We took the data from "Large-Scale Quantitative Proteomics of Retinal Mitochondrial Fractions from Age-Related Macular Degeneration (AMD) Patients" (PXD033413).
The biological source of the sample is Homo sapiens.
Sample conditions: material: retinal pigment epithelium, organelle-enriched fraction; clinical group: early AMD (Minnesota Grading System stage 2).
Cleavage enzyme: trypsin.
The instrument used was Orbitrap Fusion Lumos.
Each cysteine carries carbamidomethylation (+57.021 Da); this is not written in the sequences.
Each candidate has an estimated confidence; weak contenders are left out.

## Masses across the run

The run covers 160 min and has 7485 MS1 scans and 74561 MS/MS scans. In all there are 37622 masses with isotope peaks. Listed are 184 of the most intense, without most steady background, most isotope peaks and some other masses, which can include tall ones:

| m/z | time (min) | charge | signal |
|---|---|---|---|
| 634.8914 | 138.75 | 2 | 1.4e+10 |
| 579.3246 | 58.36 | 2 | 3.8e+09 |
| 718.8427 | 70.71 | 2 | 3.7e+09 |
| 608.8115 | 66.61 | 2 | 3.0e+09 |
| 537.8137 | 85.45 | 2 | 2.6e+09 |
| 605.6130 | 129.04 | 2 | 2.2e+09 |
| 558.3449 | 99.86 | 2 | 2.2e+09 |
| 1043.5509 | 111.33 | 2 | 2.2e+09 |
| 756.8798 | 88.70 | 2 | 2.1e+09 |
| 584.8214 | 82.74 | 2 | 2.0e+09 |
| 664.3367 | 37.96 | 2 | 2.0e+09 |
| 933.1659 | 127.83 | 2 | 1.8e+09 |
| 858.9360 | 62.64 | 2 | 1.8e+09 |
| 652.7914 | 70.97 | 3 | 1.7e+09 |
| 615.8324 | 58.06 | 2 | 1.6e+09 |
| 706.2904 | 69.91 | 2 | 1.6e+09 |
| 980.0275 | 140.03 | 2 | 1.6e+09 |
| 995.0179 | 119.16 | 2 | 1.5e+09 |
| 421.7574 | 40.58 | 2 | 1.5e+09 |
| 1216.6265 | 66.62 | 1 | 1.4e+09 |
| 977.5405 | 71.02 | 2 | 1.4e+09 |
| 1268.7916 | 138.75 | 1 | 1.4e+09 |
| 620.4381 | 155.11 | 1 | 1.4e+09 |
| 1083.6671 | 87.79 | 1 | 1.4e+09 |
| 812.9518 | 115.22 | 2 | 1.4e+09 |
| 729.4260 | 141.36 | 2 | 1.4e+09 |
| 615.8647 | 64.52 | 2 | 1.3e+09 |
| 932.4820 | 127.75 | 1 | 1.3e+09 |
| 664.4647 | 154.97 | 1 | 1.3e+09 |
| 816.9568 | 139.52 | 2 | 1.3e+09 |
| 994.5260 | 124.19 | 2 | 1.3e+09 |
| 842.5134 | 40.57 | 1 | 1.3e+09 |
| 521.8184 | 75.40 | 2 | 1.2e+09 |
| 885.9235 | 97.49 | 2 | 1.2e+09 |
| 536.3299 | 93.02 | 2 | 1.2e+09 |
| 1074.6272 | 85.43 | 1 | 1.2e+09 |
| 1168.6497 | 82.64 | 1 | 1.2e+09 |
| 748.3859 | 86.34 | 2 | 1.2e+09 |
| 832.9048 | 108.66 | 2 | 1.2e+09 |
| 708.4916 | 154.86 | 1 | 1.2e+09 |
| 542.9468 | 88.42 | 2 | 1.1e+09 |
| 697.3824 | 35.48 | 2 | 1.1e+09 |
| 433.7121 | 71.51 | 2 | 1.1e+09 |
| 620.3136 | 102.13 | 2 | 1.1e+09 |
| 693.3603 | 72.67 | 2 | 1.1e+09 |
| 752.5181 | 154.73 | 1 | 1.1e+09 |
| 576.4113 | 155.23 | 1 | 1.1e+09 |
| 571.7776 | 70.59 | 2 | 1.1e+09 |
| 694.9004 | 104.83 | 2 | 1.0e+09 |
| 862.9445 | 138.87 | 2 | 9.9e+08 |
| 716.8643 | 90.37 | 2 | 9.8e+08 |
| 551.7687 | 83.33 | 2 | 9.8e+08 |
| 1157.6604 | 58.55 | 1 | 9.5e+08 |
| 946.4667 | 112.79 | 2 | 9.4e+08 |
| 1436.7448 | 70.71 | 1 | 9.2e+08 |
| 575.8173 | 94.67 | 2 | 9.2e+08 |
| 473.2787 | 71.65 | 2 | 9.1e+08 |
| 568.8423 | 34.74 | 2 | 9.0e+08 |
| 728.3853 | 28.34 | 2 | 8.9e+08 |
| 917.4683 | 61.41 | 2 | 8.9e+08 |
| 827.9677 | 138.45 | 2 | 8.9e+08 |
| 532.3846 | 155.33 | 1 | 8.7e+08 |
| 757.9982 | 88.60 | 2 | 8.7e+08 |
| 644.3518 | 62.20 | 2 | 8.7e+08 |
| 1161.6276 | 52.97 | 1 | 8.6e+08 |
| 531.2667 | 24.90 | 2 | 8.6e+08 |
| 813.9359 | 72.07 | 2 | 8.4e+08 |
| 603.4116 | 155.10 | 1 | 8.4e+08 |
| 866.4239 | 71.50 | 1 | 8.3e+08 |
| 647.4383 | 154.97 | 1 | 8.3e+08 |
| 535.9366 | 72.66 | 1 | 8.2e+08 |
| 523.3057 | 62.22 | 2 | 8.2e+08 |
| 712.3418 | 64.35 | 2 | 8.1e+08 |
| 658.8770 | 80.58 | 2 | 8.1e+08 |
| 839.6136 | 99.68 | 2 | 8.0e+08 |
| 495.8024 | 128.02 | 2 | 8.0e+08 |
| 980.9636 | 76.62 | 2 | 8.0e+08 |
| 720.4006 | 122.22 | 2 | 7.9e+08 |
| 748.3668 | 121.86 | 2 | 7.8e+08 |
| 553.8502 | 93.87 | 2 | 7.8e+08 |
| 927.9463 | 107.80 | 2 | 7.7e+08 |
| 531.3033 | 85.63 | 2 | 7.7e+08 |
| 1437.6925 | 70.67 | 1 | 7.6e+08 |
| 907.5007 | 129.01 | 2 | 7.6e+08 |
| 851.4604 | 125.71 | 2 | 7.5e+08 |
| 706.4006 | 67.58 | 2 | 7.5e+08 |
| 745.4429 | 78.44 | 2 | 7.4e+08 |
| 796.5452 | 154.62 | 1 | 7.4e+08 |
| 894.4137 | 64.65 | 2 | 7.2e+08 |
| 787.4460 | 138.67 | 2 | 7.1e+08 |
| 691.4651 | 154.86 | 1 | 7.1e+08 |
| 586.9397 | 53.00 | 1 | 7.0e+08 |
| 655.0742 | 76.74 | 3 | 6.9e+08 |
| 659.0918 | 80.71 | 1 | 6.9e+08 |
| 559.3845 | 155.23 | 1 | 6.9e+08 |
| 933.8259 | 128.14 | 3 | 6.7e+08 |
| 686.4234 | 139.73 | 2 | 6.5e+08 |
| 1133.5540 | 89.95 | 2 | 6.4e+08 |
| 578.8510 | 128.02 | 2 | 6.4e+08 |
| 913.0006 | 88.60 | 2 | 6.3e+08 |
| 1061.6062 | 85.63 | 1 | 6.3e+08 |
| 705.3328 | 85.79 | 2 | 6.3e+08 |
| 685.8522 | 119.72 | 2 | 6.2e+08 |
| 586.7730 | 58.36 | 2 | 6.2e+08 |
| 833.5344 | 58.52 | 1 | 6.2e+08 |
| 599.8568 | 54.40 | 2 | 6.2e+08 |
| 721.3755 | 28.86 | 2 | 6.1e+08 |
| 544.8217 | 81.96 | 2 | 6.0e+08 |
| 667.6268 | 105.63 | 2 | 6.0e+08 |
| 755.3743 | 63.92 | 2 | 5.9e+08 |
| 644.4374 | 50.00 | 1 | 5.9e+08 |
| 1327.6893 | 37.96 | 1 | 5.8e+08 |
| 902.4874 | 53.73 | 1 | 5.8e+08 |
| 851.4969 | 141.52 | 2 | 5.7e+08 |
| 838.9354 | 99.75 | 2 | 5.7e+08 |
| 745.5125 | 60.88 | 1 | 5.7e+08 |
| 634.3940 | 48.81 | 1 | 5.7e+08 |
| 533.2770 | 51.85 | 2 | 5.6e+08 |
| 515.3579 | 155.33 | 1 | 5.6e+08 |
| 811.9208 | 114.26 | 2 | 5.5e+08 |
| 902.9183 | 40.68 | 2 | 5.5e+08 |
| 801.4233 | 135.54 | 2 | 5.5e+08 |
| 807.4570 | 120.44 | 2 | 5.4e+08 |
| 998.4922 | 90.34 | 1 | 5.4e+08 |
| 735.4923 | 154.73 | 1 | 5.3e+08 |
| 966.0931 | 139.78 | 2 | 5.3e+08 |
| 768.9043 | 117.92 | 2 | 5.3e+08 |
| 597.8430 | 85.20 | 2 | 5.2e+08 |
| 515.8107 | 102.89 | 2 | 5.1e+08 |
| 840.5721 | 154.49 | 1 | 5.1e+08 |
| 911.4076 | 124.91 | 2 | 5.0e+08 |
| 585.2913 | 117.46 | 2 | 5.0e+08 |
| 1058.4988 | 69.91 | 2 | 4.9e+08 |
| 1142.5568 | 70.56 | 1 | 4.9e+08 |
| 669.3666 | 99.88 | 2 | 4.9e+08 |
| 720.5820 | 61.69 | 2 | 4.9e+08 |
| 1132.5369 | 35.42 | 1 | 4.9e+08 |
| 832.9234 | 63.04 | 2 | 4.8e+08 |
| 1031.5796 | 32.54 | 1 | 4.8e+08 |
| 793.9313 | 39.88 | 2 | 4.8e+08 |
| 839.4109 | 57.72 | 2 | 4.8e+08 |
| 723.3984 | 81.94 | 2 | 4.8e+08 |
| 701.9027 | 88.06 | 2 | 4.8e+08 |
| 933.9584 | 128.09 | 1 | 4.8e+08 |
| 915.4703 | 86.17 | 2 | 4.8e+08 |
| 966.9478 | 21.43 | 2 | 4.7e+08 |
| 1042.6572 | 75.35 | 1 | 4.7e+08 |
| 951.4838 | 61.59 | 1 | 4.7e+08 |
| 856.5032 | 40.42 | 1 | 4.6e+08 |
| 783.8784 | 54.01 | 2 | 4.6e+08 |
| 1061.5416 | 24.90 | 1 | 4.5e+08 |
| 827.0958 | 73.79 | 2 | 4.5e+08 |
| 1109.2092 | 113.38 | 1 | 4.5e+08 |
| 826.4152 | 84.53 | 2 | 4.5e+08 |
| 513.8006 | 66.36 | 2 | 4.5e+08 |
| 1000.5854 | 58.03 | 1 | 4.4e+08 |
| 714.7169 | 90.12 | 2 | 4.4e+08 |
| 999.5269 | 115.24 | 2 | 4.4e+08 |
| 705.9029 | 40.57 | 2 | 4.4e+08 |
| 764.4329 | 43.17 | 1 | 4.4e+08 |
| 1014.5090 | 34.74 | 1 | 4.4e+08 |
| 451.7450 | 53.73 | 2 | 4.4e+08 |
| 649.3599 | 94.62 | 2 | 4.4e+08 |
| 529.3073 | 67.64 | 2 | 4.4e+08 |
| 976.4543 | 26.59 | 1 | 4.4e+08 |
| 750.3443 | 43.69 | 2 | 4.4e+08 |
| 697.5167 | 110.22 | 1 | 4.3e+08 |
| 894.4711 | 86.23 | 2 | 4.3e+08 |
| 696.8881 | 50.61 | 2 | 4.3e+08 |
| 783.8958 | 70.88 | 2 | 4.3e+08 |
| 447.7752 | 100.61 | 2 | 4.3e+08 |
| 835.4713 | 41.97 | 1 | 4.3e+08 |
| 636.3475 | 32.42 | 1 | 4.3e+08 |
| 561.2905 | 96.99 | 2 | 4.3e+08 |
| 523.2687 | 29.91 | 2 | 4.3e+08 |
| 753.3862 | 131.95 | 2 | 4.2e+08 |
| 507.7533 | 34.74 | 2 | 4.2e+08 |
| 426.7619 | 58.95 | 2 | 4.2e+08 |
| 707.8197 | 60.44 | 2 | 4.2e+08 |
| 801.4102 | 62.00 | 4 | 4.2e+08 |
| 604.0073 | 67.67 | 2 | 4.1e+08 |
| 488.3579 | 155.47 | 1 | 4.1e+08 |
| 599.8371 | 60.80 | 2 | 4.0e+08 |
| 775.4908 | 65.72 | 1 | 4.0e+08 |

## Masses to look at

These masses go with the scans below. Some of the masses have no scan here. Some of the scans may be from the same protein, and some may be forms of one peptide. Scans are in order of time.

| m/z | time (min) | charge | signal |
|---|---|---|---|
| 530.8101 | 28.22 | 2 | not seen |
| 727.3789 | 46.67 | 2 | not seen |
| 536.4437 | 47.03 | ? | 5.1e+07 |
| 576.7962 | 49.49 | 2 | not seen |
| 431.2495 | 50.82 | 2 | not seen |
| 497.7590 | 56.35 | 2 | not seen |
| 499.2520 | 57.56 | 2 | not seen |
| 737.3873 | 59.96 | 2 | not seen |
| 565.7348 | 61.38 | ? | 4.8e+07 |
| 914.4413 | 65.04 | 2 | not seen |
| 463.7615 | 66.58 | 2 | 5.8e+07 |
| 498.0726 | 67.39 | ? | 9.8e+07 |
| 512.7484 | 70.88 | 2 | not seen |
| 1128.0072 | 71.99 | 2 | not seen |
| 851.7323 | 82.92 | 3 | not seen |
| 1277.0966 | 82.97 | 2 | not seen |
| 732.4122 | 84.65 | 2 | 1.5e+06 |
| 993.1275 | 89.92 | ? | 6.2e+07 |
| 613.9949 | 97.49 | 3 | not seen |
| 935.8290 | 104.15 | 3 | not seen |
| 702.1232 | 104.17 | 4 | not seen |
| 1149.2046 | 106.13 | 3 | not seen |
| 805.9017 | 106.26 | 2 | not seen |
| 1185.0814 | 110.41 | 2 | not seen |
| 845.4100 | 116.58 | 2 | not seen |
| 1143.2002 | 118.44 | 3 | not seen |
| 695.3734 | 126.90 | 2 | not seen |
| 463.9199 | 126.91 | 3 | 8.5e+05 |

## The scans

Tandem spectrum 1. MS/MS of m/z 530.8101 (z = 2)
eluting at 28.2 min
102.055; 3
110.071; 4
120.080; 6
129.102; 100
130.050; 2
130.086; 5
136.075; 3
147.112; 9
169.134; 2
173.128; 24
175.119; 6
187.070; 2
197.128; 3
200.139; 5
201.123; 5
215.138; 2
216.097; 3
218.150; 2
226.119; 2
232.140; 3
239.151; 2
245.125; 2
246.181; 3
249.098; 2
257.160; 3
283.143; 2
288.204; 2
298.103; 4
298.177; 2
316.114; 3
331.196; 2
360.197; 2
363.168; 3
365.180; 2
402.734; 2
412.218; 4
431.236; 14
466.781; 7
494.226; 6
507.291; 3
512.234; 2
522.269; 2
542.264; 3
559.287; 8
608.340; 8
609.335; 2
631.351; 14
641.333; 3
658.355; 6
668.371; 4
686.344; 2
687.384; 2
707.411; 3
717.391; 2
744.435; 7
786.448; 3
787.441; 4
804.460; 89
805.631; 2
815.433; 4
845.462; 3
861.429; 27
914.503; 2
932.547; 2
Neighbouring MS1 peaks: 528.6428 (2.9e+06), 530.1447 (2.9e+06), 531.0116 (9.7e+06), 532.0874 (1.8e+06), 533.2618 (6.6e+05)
Peptide: GAKPVTNFVK (prob. 99%)
Annotated peaks: 120.08 is immonium F, 129.10 is y1-H2O, 130.09 is y1-NH3, 147.11 is y1, 239.15 is b3-H2O, 246.18 is y2, 257.16 is b3, 298.18 is int(PVT), 363.17 is int(TNF), 402.73 is y7²⁺, 412.22 is int(PVTN), 466.78 is y8²⁺, 507.29 is y4, 559.29 is int(PVTNF), 608.34 is y5, 658.36 is int(PVTNFV), 668.37 is b7, 707.41 is y6, 786.45 is y7-H2O, 787.44 is y7-NH3, 804.46 is y7, 815.43 is b8, 914.50 is b9, 932.55 is y8

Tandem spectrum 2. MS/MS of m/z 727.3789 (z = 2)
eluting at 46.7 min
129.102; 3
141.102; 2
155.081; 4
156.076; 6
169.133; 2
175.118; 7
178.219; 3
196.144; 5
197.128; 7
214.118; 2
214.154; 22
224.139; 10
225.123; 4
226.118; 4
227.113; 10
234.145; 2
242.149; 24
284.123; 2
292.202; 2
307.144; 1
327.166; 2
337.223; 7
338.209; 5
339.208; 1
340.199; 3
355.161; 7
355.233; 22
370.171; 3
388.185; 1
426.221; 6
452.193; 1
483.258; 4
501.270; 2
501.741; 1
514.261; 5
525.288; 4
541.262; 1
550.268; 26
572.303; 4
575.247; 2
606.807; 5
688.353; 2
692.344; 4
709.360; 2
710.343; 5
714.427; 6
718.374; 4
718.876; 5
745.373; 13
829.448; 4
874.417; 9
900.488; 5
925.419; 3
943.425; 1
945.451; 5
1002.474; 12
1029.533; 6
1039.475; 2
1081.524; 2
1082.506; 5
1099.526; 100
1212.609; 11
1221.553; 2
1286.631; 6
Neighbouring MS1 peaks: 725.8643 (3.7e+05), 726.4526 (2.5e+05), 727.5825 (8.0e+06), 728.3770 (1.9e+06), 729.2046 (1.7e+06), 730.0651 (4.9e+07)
Peptide: QLLPGAEGYVGGHR (prob. 99%)
Annotated peaks: 155.08 is int(PG), 175.12 is y1, 214.12 is int(VGG), 214.15 is a2, 224.14 is b2-H2O, 225.12 is b2-NH3, 226.12 is int(PGA), 242.15 is b2, 337.22 is b3-H2O, 338.21 is b3-NH3, 355.16 is int(PGAE), 355.23 is b3, 426.22 is y4, 501.74 is y10²⁺, 525.29 is y5, 541.26 is y11-H2O²⁺, 550.27 is y11²⁺, 575.25 is int(PGAEGY), 606.81 is y12²⁺, 688.35 is y6, 718.37 is p-H2O²⁺, 718.88 is p-H2O²⁺+i, 745.37 is y7, 874.42 is y8, 945.45 is y9, 1002.47 is y10, 1081.52 is y11-H2O, 1082.51 is y11-NH3, 1099.53 is y11, 1212.61 is y12

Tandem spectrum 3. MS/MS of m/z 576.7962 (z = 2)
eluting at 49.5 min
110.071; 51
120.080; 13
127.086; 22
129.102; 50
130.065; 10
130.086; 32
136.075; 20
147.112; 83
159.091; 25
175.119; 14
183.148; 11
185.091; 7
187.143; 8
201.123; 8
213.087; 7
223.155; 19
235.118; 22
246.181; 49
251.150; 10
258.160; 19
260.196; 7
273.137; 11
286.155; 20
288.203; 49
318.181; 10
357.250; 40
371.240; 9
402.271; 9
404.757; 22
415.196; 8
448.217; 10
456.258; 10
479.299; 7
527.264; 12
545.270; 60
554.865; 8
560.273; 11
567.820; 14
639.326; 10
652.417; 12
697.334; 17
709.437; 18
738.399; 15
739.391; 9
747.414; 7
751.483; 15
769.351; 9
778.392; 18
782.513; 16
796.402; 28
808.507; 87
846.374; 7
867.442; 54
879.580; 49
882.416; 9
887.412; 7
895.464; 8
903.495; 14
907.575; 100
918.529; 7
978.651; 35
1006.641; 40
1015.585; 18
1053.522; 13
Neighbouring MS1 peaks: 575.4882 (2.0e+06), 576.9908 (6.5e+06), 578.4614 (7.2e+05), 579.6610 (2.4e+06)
Peptide: VWEVCFGKK (prob. 99%)
Annotated peaks: 120.08 is immonium F, 129.10 is y1-H2O, 130.09 is y1-NH3, 147.11 is y1, 159.09 is immonium W, 258.16 is a2, 286.16 is b2, 415.20 is b3, 479.30 is y4, 527.26 is y8²⁺, 639.33 is y5, 738.40 is y6, 867.44 is y7, 1053.52 is y8
Another precursor seems to contribute: TLRPALVGVVK/2 at m/z 576.88, with 246.18 is y2, 371.24 is b3, 402.27 is y4, 652.42 is b6, 751.48 is b7, 782.51 is y8, 808.51 is b8, 907.58 is b9, 1006.64 is b10

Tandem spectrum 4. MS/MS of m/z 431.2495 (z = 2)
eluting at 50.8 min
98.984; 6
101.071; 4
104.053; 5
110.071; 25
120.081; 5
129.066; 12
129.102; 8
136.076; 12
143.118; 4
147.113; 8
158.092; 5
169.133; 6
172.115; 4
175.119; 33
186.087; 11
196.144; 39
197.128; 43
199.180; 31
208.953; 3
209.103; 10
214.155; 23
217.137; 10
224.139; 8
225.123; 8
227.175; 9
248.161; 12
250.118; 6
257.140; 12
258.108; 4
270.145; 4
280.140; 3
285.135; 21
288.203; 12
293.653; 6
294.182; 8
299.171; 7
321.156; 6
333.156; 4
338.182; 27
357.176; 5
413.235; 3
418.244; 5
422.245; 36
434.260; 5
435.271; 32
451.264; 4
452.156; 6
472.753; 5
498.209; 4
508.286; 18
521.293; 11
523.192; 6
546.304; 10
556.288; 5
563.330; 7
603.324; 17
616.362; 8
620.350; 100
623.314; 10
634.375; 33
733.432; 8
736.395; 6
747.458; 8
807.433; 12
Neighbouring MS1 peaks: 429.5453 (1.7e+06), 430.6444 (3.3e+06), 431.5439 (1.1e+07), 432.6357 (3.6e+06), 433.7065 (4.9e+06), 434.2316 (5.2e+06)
Peptide: QIGQFLR (prob. 99%)
Annotated peaks: 101.07 is a1, 120.08 is immonium F, 158.09 is y1-NH3, 175.12 is y1, 214.16 is a2, 224.14 is b2-H2O, 225.12 is b2-NH3, 288.20 is y2, 299.17 is b3, 333.16 is int(GQF), 418.24 is y3-NH3, 422.25 is p-H2O²⁺, 435.27 is y3, 546.30 is y4-NH3, 556.29 is b5-H2O, 563.33 is y4, 603.32 is y5-NH3, 620.35 is y5, 733.43 is y6
Another precursor seems to contribute: NYAHALDGLYR/3 at m/z 431.55, with 338.18 is y2, 451.26 is y3, 508.29 is y4, 623.31 is y5, 736.40 is y6, 807.43 is y7

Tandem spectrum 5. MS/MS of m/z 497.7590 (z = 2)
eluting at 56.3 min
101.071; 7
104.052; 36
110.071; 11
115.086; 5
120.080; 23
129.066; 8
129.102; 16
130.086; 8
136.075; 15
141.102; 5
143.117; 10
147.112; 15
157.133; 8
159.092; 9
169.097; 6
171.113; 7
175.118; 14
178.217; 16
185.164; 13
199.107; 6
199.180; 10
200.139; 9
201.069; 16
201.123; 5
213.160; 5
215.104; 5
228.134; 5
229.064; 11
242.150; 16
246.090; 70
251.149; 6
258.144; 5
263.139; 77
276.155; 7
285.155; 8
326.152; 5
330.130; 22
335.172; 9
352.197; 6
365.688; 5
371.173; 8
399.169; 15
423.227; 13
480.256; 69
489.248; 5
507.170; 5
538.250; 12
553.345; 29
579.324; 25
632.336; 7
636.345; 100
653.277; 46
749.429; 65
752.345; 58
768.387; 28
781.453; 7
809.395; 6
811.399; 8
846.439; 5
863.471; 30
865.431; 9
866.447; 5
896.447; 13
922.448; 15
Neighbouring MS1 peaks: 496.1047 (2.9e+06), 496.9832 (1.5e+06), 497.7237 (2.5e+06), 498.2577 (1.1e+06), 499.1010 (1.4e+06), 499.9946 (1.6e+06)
Peptide: MNLGVGAYR[Methyl] (prob. 35%)
Annotated peaks: 101.07 is int(GA-CO), 104.05 is immonium M, 129.07 is int(GA), 136.08 is immonium Y, 143.12 is int(LG-CO), 171.11 is int(LG), 200.14 is int(NL-CO), 228.13 is int(NL), 229.06 is b2-NH3, 246.09 is b2, 285.16 is int(NLG), 335.17 is y2-NH3, 352.20 is y2, 399.17 is b4-NH3, 480.26 is y4, 489.25 is p-NH3²⁺, 579.32 is y5, 636.35 is y6, 749.43 is y7, 846.44 is y8-NH3, 863.47 is y8

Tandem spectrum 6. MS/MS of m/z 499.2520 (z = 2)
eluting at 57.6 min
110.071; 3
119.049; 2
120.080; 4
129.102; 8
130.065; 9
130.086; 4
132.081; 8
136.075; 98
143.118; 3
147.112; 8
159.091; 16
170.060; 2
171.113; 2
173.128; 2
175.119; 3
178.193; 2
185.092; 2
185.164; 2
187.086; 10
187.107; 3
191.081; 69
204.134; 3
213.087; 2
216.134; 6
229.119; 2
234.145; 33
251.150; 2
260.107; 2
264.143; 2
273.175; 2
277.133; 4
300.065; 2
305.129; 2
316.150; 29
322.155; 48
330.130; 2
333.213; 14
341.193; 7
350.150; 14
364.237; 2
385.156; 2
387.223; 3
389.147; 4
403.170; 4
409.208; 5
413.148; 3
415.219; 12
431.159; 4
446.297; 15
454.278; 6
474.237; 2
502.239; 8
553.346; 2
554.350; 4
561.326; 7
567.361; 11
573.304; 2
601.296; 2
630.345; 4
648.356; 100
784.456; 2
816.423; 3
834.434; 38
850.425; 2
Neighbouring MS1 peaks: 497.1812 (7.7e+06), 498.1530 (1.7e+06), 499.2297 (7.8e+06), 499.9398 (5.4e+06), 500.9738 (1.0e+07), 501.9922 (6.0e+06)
Peptide: YWSDLVSK (prob. 99%)
Annotated peaks: 129.10 is y1-H2O, 130.09 is y1-NH3, 136.08 is immonium Y, 147.11 is y1, 159.09 is immonium W, 187.11 is int(VS), 216.13 is y2-H2O, 229.12 is int(DL), 234.15 is y2, 316.15 is int(SDL), 322.16 is a2, 333.21 is y3, 350.15 is b2, 389.15 is int(WSD), 409.21 is y7-NH3²⁺, 415.22 is int(SDLV), 446.30 is y4, 561.33 is y5, 630.35 is y6-H2O, 648.36 is y6, 816.42 is y7-H2O, 834.43 is y7

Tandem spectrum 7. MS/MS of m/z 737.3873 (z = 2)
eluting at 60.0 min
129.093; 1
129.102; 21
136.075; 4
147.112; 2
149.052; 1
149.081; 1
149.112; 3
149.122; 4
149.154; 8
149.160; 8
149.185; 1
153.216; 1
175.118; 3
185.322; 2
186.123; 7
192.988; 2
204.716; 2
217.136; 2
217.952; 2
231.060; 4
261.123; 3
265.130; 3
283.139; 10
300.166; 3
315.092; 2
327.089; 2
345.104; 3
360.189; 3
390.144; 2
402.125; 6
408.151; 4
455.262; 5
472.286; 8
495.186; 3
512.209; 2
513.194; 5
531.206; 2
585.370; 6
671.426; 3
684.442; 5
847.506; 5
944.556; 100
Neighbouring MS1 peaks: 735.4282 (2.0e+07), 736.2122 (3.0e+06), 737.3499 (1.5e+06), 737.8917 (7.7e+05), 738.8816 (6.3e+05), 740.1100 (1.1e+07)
Peptide: DDNGKPYVLPSVR[Methyl] (prob. 50%)
Annotated peaks: 136.08 is immonium Y, 186.12 is int(GK), 231.06 is b2, 261.12 is int(PY), 300.17 is int(NGK), 327.09 is b3-H2O, 345.10 is b3, 360.19 is int(PYV), 402.13 is b4, 455.26 is y4-NH3, 472.29 is y4, 512.21 is b5-H2O, 513.19 is b5-NH3, 585.37 is y5, 684.44 is y6, 847.51 is y7, 944.56 is y8

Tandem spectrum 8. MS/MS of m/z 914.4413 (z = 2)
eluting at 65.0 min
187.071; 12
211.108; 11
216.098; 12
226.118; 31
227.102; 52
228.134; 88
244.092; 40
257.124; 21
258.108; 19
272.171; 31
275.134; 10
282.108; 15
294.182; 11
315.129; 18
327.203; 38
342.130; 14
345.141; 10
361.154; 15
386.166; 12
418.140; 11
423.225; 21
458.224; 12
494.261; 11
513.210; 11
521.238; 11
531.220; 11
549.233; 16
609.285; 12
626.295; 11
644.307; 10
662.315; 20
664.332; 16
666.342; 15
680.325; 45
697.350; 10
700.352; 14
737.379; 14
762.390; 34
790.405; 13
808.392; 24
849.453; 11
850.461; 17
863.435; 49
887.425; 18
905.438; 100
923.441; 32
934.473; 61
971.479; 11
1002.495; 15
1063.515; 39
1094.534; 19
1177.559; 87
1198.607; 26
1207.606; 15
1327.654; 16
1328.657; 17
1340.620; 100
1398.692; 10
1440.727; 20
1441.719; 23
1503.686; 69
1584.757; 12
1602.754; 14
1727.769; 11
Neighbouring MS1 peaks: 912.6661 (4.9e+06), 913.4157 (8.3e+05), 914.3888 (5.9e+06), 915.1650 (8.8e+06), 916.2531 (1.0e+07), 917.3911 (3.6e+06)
Peptide: STSCLLKDPPVEAADQP (prob. 99%)
Annotated peaks: 226.12 is y2-H2O, 227.10 is y2-NH3, 258.11 is b3-H2O, 294.18 is int(PPV), 315.13 is int(ADQ), 342.13 is y3-NH3, 361.15 is int(SCL), 386.17 is int(AADQ), 418.14 is b4-H2O, 423.23 is int(PPVE), 494.26 is int(PPVEA), 521.24 is a5, 531.22 is b5-H2O, 549.23 is b5, 644.31 is b6-H2O, 662.32 is b6, 664.33 is b12²⁺, 790.41 is b7, 808.39 is y8-H2O, 887.43 is b8-H2O, 905.44 is b8, 923.44 is y9, 1002.50 is b9, 1198.61 is b11, 1327.65 is b12, 1328.66 is b12+i, 1398.69 is b13, 1584.76 is b15

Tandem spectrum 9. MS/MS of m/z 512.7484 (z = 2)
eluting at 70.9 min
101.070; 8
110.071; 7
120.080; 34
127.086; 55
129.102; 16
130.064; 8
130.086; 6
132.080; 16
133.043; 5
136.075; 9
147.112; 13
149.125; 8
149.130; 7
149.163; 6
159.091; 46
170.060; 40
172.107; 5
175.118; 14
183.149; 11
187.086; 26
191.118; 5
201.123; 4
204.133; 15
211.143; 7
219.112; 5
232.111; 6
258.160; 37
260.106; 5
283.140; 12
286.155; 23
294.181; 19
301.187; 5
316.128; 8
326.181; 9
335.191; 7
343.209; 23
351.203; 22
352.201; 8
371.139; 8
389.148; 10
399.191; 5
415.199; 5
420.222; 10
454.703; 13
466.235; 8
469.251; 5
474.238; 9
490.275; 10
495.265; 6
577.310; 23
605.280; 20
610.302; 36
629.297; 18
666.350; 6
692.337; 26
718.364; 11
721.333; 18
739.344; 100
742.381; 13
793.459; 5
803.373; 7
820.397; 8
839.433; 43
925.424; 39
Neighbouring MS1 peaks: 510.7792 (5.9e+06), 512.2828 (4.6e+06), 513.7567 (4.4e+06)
Relative to scan 3, this peptide measures about 128.10 Da lighter. The peaks in common include that scan's b2, b3 and y1. Moved by the same mass: that scan's y4 to 351.20 (y3 here), y6 to 610.30 (y5 here), y7 to 739.34 (y6 here), y8 to 925.42 (y7 here).
Peptide: VWEVCFGK (prob. 99%)
Annotated peaks: 120.08 is immonium F, 129.10 is y1-H2O, 130.09 is y1-NH3, 133.04 is immonium C(cam), 147.11 is y1, 159.09 is immonium W, 204.13 is y2, 258.16 is a2, 286.16 is b2, 351.20 is y3, 371.14 is int(EVC-H2O), 389.15 is int(EVC), 415.20 is b3, 454.70 is y7-NH3²⁺, 610.30 is y5, 721.33 is y6-H2O, 739.34 is y6, 925.42 is y7

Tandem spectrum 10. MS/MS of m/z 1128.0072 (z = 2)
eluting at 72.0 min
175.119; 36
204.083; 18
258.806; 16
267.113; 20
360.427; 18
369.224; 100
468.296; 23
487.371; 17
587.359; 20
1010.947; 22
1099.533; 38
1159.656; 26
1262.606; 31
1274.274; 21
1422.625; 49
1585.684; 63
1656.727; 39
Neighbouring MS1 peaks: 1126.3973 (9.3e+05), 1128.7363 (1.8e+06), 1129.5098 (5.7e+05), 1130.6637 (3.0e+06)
Peptide: GLGQGWAYCYQCQSQVPPR (prob. 90%)
Annotated peaks: 175.12 is y1, 369.22 is y3, 468.30 is y4, 1099.53 is y9, 1262.61 is y10, 1422.63 is y11, 1585.68 is y12, 1656.73 is y13

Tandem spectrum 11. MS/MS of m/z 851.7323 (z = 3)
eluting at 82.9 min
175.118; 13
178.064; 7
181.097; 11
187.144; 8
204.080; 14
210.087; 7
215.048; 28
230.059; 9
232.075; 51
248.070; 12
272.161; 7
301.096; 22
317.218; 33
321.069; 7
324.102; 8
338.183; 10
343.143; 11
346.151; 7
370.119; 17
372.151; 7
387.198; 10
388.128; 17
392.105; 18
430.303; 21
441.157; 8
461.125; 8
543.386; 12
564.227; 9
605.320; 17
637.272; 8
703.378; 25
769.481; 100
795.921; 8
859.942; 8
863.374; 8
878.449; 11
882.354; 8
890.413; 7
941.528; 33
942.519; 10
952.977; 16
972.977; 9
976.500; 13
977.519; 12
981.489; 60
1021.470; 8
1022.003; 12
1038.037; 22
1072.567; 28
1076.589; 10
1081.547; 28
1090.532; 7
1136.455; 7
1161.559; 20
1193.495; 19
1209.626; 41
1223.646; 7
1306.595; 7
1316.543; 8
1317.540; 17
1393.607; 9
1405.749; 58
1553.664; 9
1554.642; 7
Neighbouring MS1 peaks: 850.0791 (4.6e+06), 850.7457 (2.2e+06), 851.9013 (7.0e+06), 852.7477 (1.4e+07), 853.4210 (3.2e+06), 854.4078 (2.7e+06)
Peptide: ACCSLGGEQGQPVHMGDPELLGIK (prob. 99%)
Annotated peaks: 204.08 is a2, 230.06 is int(CS-H2O), 232.08 is b2, 248.07 is int(CS), 317.22 is y3, 321.07 is int(CC), 372.15 is int(GGEQ), 392.11 is b3, 430.30 is y4, 441.16 is int(HMGD), 461.13 is b4-H2O, 543.39 is y5, 605.32 is y11²⁺, 637.27 is int(PVHMGD), 703.38 is y13²⁺, 769.48 is y7, 795.92 is y15²⁺, 859.94 is y16²⁺, 941.53 is y9, 952.98 is y18²⁺, 972.98 is y19-NH3²⁺, 981.49 is y19²⁺, 1038.04 is y20²⁺, 1072.57 is y10, 1081.55 is y21²⁺, 1161.56 is y22²⁺, 1209.63 is y11, 1405.75 is y13

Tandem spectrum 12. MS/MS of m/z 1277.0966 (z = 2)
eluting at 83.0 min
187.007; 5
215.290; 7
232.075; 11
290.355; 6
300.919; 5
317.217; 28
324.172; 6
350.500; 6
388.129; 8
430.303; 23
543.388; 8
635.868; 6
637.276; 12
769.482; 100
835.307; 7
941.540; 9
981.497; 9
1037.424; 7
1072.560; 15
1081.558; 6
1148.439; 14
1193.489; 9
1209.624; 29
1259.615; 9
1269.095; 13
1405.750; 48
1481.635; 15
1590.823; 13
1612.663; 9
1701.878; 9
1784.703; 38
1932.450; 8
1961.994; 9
The same neutral mass as scan 11, at another charge and at about the same time. Shared peaks include that scan's y5, y7, y9, y10, y11, y13, y19²⁺ and y21²⁺.
Peptide: ACCSLGGEQGQPVHMGDPELLGIK (prob. 99%)
Annotated peaks: 232.08 is b2, 317.22 is y3, 430.30 is y4, 543.39 is y5, 637.28 is int(PVHMGD), 769.48 is y7, 835.31 is b8, 941.54 is y9, 981.50 is y19²⁺, 1072.56 is y10, 1081.56 is y21²⁺, 1148.44 is b11, 1209.62 is y11, 1405.75 is y13, 1481.64 is b14, 1590.82 is y15, 1612.66 is b15, 1701.88 is y16-NH3, 1784.70 is b17, 1961.99 is y19

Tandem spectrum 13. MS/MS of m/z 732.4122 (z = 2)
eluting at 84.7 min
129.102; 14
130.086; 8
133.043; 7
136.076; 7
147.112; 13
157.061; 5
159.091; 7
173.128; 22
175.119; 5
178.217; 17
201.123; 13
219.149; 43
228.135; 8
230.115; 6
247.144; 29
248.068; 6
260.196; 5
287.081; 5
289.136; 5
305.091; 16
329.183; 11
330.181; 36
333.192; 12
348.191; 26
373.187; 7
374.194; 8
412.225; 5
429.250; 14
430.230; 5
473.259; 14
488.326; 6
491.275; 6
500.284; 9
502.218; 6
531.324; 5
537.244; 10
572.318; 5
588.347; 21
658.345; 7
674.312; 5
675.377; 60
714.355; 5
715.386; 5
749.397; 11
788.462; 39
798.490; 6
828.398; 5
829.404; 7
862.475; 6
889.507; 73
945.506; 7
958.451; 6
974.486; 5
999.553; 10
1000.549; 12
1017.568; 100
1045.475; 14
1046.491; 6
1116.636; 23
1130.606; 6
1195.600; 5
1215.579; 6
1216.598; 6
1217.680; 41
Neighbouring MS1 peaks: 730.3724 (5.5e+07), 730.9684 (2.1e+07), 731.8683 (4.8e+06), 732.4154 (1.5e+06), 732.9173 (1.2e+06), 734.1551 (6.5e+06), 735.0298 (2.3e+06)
Peptide: FVTVQTISGTGALR[Methyl] (prob. 35%)
Annotated peaks: 173.13 is int(VT-CO), 201.12 is int(VT), 219.15 is a2, 228.14 is int(VQ), 230.12 is int(QT), 247.14 is b2, 329.18 is int(TVQ), 330.18 is b3-H2O, 348.19 is b3, 429.25 is b4-H2O, 430.23 is int(TVQT), 500.28 is y10-H2O²⁺, 531.32 is y5, 588.35 is y6, 675.38 is y7, 788.46 is y8, 889.51 is y9, 999.55 is y10-H2O, 1000.55 is y10-NH3, 1017.57 is y10, 1116.64 is y11, 1217.68 is y12

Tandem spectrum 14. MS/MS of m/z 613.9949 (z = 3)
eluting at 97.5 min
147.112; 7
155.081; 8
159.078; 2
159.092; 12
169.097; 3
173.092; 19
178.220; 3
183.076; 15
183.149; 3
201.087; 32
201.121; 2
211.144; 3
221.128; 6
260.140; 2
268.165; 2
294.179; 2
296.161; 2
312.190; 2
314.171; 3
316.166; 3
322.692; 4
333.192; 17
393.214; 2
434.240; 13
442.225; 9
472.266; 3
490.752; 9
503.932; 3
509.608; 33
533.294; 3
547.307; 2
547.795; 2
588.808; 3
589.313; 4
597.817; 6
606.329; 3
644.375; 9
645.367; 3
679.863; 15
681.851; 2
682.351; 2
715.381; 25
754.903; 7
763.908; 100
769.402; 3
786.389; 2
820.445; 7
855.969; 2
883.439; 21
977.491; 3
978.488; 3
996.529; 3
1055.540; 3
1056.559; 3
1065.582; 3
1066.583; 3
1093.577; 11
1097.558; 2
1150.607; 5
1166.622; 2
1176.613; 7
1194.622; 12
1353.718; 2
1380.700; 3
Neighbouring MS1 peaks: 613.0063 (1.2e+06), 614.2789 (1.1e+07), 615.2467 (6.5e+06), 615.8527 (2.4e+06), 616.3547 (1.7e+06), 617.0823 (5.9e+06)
Peptide: EALPAFRPEANPLTWK (prob. 99%)
Annotated peaks: 147.11 is y1, 159.09 is immonium W, 169.10 is int(PA), 173.09 is a2, 183.08 is b2-H2O, 183.15 is int(LP-CO), 201.09 is b2, 211.14 is int(LP), 294.18 is int(PLT-H2O), 296.16 is b3-H2O, 312.19 is int(PLT), 314.17 is b3, 316.17 is y2-NH3, 322.69 is y5²⁺, 333.19 is y2, 393.21 is b7²⁺, 434.24 is y3, 472.27 is int(PAFR), 509.61 is y13³⁺, 597.82 is y10-NH3²⁺, 606.33 is y10²⁺, 644.38 is y5, 679.86 is y11²⁺, 715.38 is y12²⁺, 754.90 is y13-H2O²⁺, 763.91 is y13²⁺, 820.45 is y14²⁺, 855.97 is y15²⁺, 1194.62 is y10-NH3

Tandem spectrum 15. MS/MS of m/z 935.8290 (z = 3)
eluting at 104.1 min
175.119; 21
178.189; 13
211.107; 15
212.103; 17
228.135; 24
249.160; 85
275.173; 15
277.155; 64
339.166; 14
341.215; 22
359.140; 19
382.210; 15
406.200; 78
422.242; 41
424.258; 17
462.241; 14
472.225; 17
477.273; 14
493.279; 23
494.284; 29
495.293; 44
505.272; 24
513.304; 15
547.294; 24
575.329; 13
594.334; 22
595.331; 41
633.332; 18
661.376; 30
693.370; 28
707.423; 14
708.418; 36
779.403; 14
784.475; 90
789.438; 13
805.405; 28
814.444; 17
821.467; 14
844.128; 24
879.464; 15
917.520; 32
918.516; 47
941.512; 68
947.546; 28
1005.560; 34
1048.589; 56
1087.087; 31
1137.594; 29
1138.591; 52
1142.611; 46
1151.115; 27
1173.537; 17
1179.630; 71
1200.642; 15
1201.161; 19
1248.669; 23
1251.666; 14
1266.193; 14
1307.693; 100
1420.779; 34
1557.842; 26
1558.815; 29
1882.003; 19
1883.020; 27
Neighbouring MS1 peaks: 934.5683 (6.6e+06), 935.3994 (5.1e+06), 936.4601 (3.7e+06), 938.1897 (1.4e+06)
Peptide: YLEVQYKPQVHIQMTYPLQGLTR (prob. 99%)
Annotated peaks: 175.12 is y1, 228.14 is int(VQ), 249.16 is a2, 277.16 is b2, 406.20 is b3, 477.27 is a4, 505.27 is b4, 633.33 is b5, 693.37 is b11²⁺, 784.48 is y7, 879.46 is b14²⁺, 941.51 is y16²⁺, 947.55 is y8, 1005.56 is y17²⁺, 1048.59 is y9, 1087.09 is y18²⁺, 1142.61 is y19-NH3²⁺, 1151.12 is y19²⁺, 1179.63 is y10, 1200.64 is y20²⁺, 1248.67 is b10, 1307.69 is y11, 1420.78 is y12, 1557.84 is y13, 1882.00 is y16, 1883.02 is y16+i

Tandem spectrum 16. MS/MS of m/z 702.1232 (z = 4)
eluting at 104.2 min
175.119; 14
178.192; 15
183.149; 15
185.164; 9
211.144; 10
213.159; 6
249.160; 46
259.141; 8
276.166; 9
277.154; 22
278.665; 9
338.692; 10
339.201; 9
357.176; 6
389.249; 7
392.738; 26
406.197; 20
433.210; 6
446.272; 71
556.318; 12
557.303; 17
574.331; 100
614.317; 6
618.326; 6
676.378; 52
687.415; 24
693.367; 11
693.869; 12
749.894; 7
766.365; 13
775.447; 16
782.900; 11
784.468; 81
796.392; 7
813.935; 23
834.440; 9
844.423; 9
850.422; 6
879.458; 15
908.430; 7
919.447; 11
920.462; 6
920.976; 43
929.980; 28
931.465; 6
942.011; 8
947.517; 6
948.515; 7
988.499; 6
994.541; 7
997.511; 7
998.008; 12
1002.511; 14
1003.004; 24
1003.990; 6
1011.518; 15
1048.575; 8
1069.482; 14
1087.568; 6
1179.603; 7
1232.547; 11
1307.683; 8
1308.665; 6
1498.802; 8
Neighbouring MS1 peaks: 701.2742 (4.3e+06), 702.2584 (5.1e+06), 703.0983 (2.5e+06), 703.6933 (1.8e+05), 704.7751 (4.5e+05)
The same neutral mass as scan 15, at another charge and at about the same time. The peaks in common include scan 15's b2, b3, b11²⁺, b14²⁺, y1, y7, y9 and y11.
Peptide: YLEVQYKPQVHIQMTYPLQGLTR (prob. 99%)
Annotated peaks: 175.12 is y1, 183.15 is int(PL-CO), 211.14 is int(PL), 249.16 is a2, 259.14 is b2-H2O, 276.17 is y2, 277.15 is b2, 278.67 is y5-H2O²⁺, 339.20 is int(PLQ), 357.18 is int(EVQ), 389.25 is y3, 392.74 is y7²⁺, 406.20 is b3, 446.27 is y4, 556.32 is y5-H2O, 557.30 is y5-NH3, 574.33 is y5, 687.42 is y6, 693.37 is b11²⁺, 693.87 is b11²⁺+i, 784.47 is y7, 796.39 is b6, 813.94 is b13²⁺, 879.46 is b14²⁺, 920.98 is b15-H2O²⁺, 929.98 is b15²⁺, 1002.51 is b16-H2O²⁺, 1003.00 is b16-NH3²⁺, 1011.52 is b16²⁺, 1048.58 is y9, 1179.60 is y10, 1307.68 is y11, 1498.80 is b12

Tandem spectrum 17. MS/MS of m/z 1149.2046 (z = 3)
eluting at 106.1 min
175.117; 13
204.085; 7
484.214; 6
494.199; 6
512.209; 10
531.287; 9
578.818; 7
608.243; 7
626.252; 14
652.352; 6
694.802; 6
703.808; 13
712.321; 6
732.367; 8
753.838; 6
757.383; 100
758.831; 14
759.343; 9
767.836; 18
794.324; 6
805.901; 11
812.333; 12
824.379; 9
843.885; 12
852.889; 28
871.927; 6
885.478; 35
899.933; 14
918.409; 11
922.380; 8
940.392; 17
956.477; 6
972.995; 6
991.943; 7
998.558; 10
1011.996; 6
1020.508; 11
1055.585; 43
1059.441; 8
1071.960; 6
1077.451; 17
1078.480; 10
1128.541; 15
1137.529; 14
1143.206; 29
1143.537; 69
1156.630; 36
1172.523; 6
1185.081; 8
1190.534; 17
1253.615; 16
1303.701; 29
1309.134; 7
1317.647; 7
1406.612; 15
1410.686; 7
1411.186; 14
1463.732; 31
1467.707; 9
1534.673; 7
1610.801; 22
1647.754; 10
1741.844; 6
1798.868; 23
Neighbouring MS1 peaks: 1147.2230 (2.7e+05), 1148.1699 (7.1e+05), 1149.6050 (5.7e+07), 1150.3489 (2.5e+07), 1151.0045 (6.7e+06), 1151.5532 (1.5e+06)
Peptide: EGSTHNWQHITDQIGMFCFTGLKPEQVER (prob. 99%)
Annotated peaks: 175.12 is y1, 484.21 is a5, 494.20 is b5-H2O, 512.21 is b5, 531.29 is y4, 578.82 is y10²⁺, 608.24 is b6-H2O, 626.25 is b6, 652.35 is y11²⁺, 694.80 is b12-H2O²⁺, 703.81 is b12²⁺, 732.37 is y12²⁺, 757.38 is y6, 758.83 is b13-H2O²⁺, 767.84 is b13²⁺, 794.32 is b7-H2O, 805.90 is y13²⁺, 812.33 is b7, 824.38 is b14²⁺, 843.89 is b15-H2O²⁺, 852.89 is b15²⁺, 885.48 is y7, 899.93 is y15²⁺, 918.41 is b16²⁺, 922.38 is b8-H2O, 940.39 is b8, 956.48 is y16²⁺, 991.94 is b17²⁺, 998.56 is y8, 1012.00 is y17-NH3²⁺, 1020.51 is y17²⁺, 1055.59 is y9, 1059.44 is b9-H2O, 1071.96 is b18²⁺, 1077.45 is b9, 1128.54 is y19²⁺, 1143.21 is p-H2O³⁺, 1143.54 is p-NH3³⁺, 1156.63 is y10, 1172.52 is b10-H2O, 1185.08 is y20²⁺, 1190.53 is b10, 1253.62 is y21²⁺, 1303.70 is y11, 1309.13 is y22-NH3²⁺, 1317.65 is y22²⁺, 1406.61 is b12, 1410.69 is y23²⁺, 1411.19 is y23²⁺+i, 1463.73 is y12, 1467.71 is y24²⁺, 1534.67 is b13, 1610.80 is y13, 1647.75 is b14, 1741.84 is y14, 1798.87 is y15

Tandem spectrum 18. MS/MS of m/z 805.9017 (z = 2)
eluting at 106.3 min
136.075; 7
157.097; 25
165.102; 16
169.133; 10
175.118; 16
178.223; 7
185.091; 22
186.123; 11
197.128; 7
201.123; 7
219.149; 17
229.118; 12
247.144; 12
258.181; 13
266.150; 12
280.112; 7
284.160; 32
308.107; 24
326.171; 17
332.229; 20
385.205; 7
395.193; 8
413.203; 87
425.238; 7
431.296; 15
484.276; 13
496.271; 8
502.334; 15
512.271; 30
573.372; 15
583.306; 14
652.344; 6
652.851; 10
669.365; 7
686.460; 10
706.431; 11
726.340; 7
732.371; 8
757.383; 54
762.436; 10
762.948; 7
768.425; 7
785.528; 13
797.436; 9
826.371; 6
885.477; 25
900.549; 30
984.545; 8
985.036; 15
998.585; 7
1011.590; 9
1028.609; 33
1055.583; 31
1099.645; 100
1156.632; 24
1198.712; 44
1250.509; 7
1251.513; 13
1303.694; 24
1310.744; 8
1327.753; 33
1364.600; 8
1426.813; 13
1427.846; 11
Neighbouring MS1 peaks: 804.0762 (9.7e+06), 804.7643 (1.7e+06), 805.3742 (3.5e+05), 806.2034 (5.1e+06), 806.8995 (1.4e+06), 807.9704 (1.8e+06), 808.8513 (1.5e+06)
Compared with scan 17, this peptide measures about 1834.80 Da lighter. Shared peaks include that scan's y1, y6, y7, y9, y10, y11, y11²⁺ and y12²⁺.
Peptide: FCFTGLKPEQVER (prob. 99%)
Annotated peaks: 175.12 is y1, 280.11 is a2, 308.11 is b2, 652.34 is y11²⁺, 652.85 is y11²⁺+i, 732.37 is y12²⁺, 757.38 is y6, 885.48 is y7, 1055.58 is y9, 1156.63 is y10, 1303.69 is y11

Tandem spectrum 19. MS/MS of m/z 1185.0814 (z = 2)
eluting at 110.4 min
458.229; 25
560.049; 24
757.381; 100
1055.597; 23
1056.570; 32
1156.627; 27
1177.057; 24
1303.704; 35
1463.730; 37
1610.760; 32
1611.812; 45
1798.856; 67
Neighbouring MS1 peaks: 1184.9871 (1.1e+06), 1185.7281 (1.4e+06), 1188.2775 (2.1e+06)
Compared with scan 18, the neutral mass is about 758.36 Da heavier. The peaks in common include that scan's y6, y9, y10 and y11.
Peptide: ITDQIGMFCFTGLKPEQVER (prob. 90%)
Annotated peaks: 458.23 is b4, 757.38 is y6, 1055.60 is y9, 1156.63 is y10, 1303.70 is y11, 1463.73 is y12, 1798.86 is y15

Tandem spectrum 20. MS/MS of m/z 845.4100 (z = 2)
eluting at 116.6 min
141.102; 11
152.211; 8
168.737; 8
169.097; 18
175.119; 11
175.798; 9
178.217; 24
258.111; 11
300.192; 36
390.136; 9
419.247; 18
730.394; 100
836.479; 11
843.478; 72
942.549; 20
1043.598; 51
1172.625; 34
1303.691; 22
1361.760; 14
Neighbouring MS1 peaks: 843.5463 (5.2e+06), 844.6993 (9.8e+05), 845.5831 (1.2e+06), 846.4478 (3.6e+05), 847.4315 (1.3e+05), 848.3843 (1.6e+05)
Peptide: GAEEMETVIPVDVMR[Methyl] (prob. 50%) / GAEEMETVIPVD[Methyl]VMR (prob. 20%)
Annotated peaks under the best match: 258.11 is b3, 390.14 is int(EEM), 419.25 is y3, 730.39 is y6, 843.48 is y7, 942.55 is y8, 1043.60 is y9, 1172.63 is y10, 1303.69 is y11

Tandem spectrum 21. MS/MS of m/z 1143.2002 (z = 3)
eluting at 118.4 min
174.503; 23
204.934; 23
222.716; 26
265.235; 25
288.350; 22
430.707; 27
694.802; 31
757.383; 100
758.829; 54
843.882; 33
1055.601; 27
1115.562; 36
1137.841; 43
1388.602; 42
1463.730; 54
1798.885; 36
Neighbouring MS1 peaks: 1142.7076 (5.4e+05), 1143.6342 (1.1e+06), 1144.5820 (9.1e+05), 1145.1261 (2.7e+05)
Peptide: [Glu->pyro-Glu]-EGSTHNWQHITDQIGMFCFTGLKPEQVER (prob. 30%)
Annotated peaks: 694.80 is b12²⁺, 757.38 is y6, 758.83 is b13²⁺, 843.88 is b15²⁺, 1055.60 is y9, 1388.60 is b12, 1463.73 is y12, 1798.89 is y15

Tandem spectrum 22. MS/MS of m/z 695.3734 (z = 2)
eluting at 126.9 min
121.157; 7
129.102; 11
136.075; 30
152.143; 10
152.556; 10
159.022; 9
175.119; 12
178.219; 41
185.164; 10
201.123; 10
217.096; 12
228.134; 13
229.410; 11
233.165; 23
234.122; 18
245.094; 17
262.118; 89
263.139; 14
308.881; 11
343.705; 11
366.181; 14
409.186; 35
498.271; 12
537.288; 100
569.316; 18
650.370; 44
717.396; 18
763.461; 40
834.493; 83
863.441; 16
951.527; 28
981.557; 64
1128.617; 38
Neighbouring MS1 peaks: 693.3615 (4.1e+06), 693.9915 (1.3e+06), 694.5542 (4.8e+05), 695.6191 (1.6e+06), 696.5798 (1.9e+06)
Peptide: FNFFALLPHQR (prob. 99%)
Annotated peaks: 175.12 is y1, 234.12 is a2, 245.09 is b2-NH3, 262.12 is b2, 366.18 is int(FFA), 409.19 is b3, 537.29 is y4, 650.37 is y5, 763.46 is y6, 834.49 is y7, 981.56 is y8

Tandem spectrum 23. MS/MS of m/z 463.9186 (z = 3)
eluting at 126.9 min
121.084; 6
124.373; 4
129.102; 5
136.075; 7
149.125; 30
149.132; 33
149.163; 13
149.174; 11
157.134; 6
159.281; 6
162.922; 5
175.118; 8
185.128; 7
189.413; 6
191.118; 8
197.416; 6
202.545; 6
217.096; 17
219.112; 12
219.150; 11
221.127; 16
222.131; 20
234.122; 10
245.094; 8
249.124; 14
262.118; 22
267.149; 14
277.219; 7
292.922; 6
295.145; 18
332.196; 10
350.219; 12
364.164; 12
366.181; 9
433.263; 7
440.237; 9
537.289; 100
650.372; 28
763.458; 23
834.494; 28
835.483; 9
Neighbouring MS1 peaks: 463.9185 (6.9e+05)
Same neutral mass as scan 22, at another charge and at about the same time. Recurring here: scan 22's b2, y1, y4, y5, y6 and y7.
Peptide: FNFFALLPHQR (prob. 99%)
Annotated peaks: 157.13 is int(AL-CO), 175.12 is y1, 185.13 is int(AL), 191.12 is int(FA-CO), 219.11 is int(FA), 234.12 is a2, 245.09 is b2-NH3, 262.12 is b2, 267.15 is int(FF-CO), 295.15 is int(FF), 332.20 is int(FAL), 366.18 is int(FFA), 440.24 is y3, 537.29 is y4, 650.37 is y5, 763.46 is y6, 834.49 is y7

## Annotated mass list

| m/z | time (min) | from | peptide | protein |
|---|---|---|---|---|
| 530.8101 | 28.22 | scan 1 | GAKPVTNFVK | GRAMD4 |
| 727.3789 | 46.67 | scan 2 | QLLPGAEGYVGGHR | TEX2 |
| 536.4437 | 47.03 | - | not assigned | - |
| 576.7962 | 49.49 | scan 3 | VWEVCFGKK | TBL2 |
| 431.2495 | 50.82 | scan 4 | QIGQFLR | SLC7A2 |
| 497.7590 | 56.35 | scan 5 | MNLGVGAYR[Methyl] (only a guess) | GOT2, if the peptide is right |
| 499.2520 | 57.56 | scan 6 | YWSDLVSK | TEX2 |
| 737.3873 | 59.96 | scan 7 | DDNGKPYVLPSVR[Methyl] (only a guess) | GOT2, if the peptide is right |
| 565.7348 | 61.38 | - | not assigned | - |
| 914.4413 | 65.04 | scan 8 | STSCLLKDPPVEAADQP | TEX2 |
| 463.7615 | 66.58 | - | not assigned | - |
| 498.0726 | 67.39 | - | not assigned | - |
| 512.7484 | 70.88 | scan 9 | VWEVCFGK | TBL2 |
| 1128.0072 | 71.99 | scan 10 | GLGQGWAYCYQCQSQVPPR | ZDHHC24 |
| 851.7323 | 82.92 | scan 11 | ACCSLGGEQGQPVHMGDPELLGIK | DGLUCY |
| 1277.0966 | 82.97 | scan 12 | ACCSLGGEQGQPVHMGDPELLGIK | DGLUCY |
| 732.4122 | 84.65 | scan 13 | FVTVQTISGTGALR[Methyl] (only a guess) | GOT2, if the peptide is right |
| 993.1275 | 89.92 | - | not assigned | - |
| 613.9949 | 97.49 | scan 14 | EALPAFRPEANPLTWK | AASS |
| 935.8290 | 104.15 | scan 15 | YLEVQYKPQVHIQMTYPLQGLTR | CADM1 |
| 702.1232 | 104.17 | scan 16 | YLEVQYKPQVHIQMTYPLQGLTR | CADM1 |
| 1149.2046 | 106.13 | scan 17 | EGSTHNWQHITDQIGMFCFTGLKPEQVER | GOT2 |
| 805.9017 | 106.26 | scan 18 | FCFTGLKPEQVER | GOT2 |
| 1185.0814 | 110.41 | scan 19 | ITDQIGMFCFTGLKPEQVER | GOT2 |
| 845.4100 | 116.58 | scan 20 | GAEEMETVIPVDVMR[Methyl] (uncertain) | PARK7, if the peptide is right |
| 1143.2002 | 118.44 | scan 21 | [Glu->pyro-Glu]-EGSTHNWQHITDQIGMFCFTGLKPEQVER (only a guess) | GOT2, if the peptide is right |
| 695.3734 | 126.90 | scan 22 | FNFFALLPHQR | NDUFAF7 |
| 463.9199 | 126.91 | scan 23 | FNFFALLPHQR | NDUFAF7 |

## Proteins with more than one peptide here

- Scans 2, 6 and 8: 3 peptides of Testis-expressed protein 2 (TEX2, Q8IWB9). These scans cover residues 840-847, 970-983 and 1111-1127 of its 1127 residues.
- Scans 3 and 9: 2 peptides of Transducin beta-like protein 2 (TBL2, Q9Y4P3). These scans cover residues 255-263 of its 447 residues.
- Scans 17, 18 and 19: 3 peptides of Aspartate aminotransferase, mitochondrial (GOT2, P00505). These scans cover residues 365-393 of its 430 residues. Scans 5, 7, 13 and 21 may belong here too.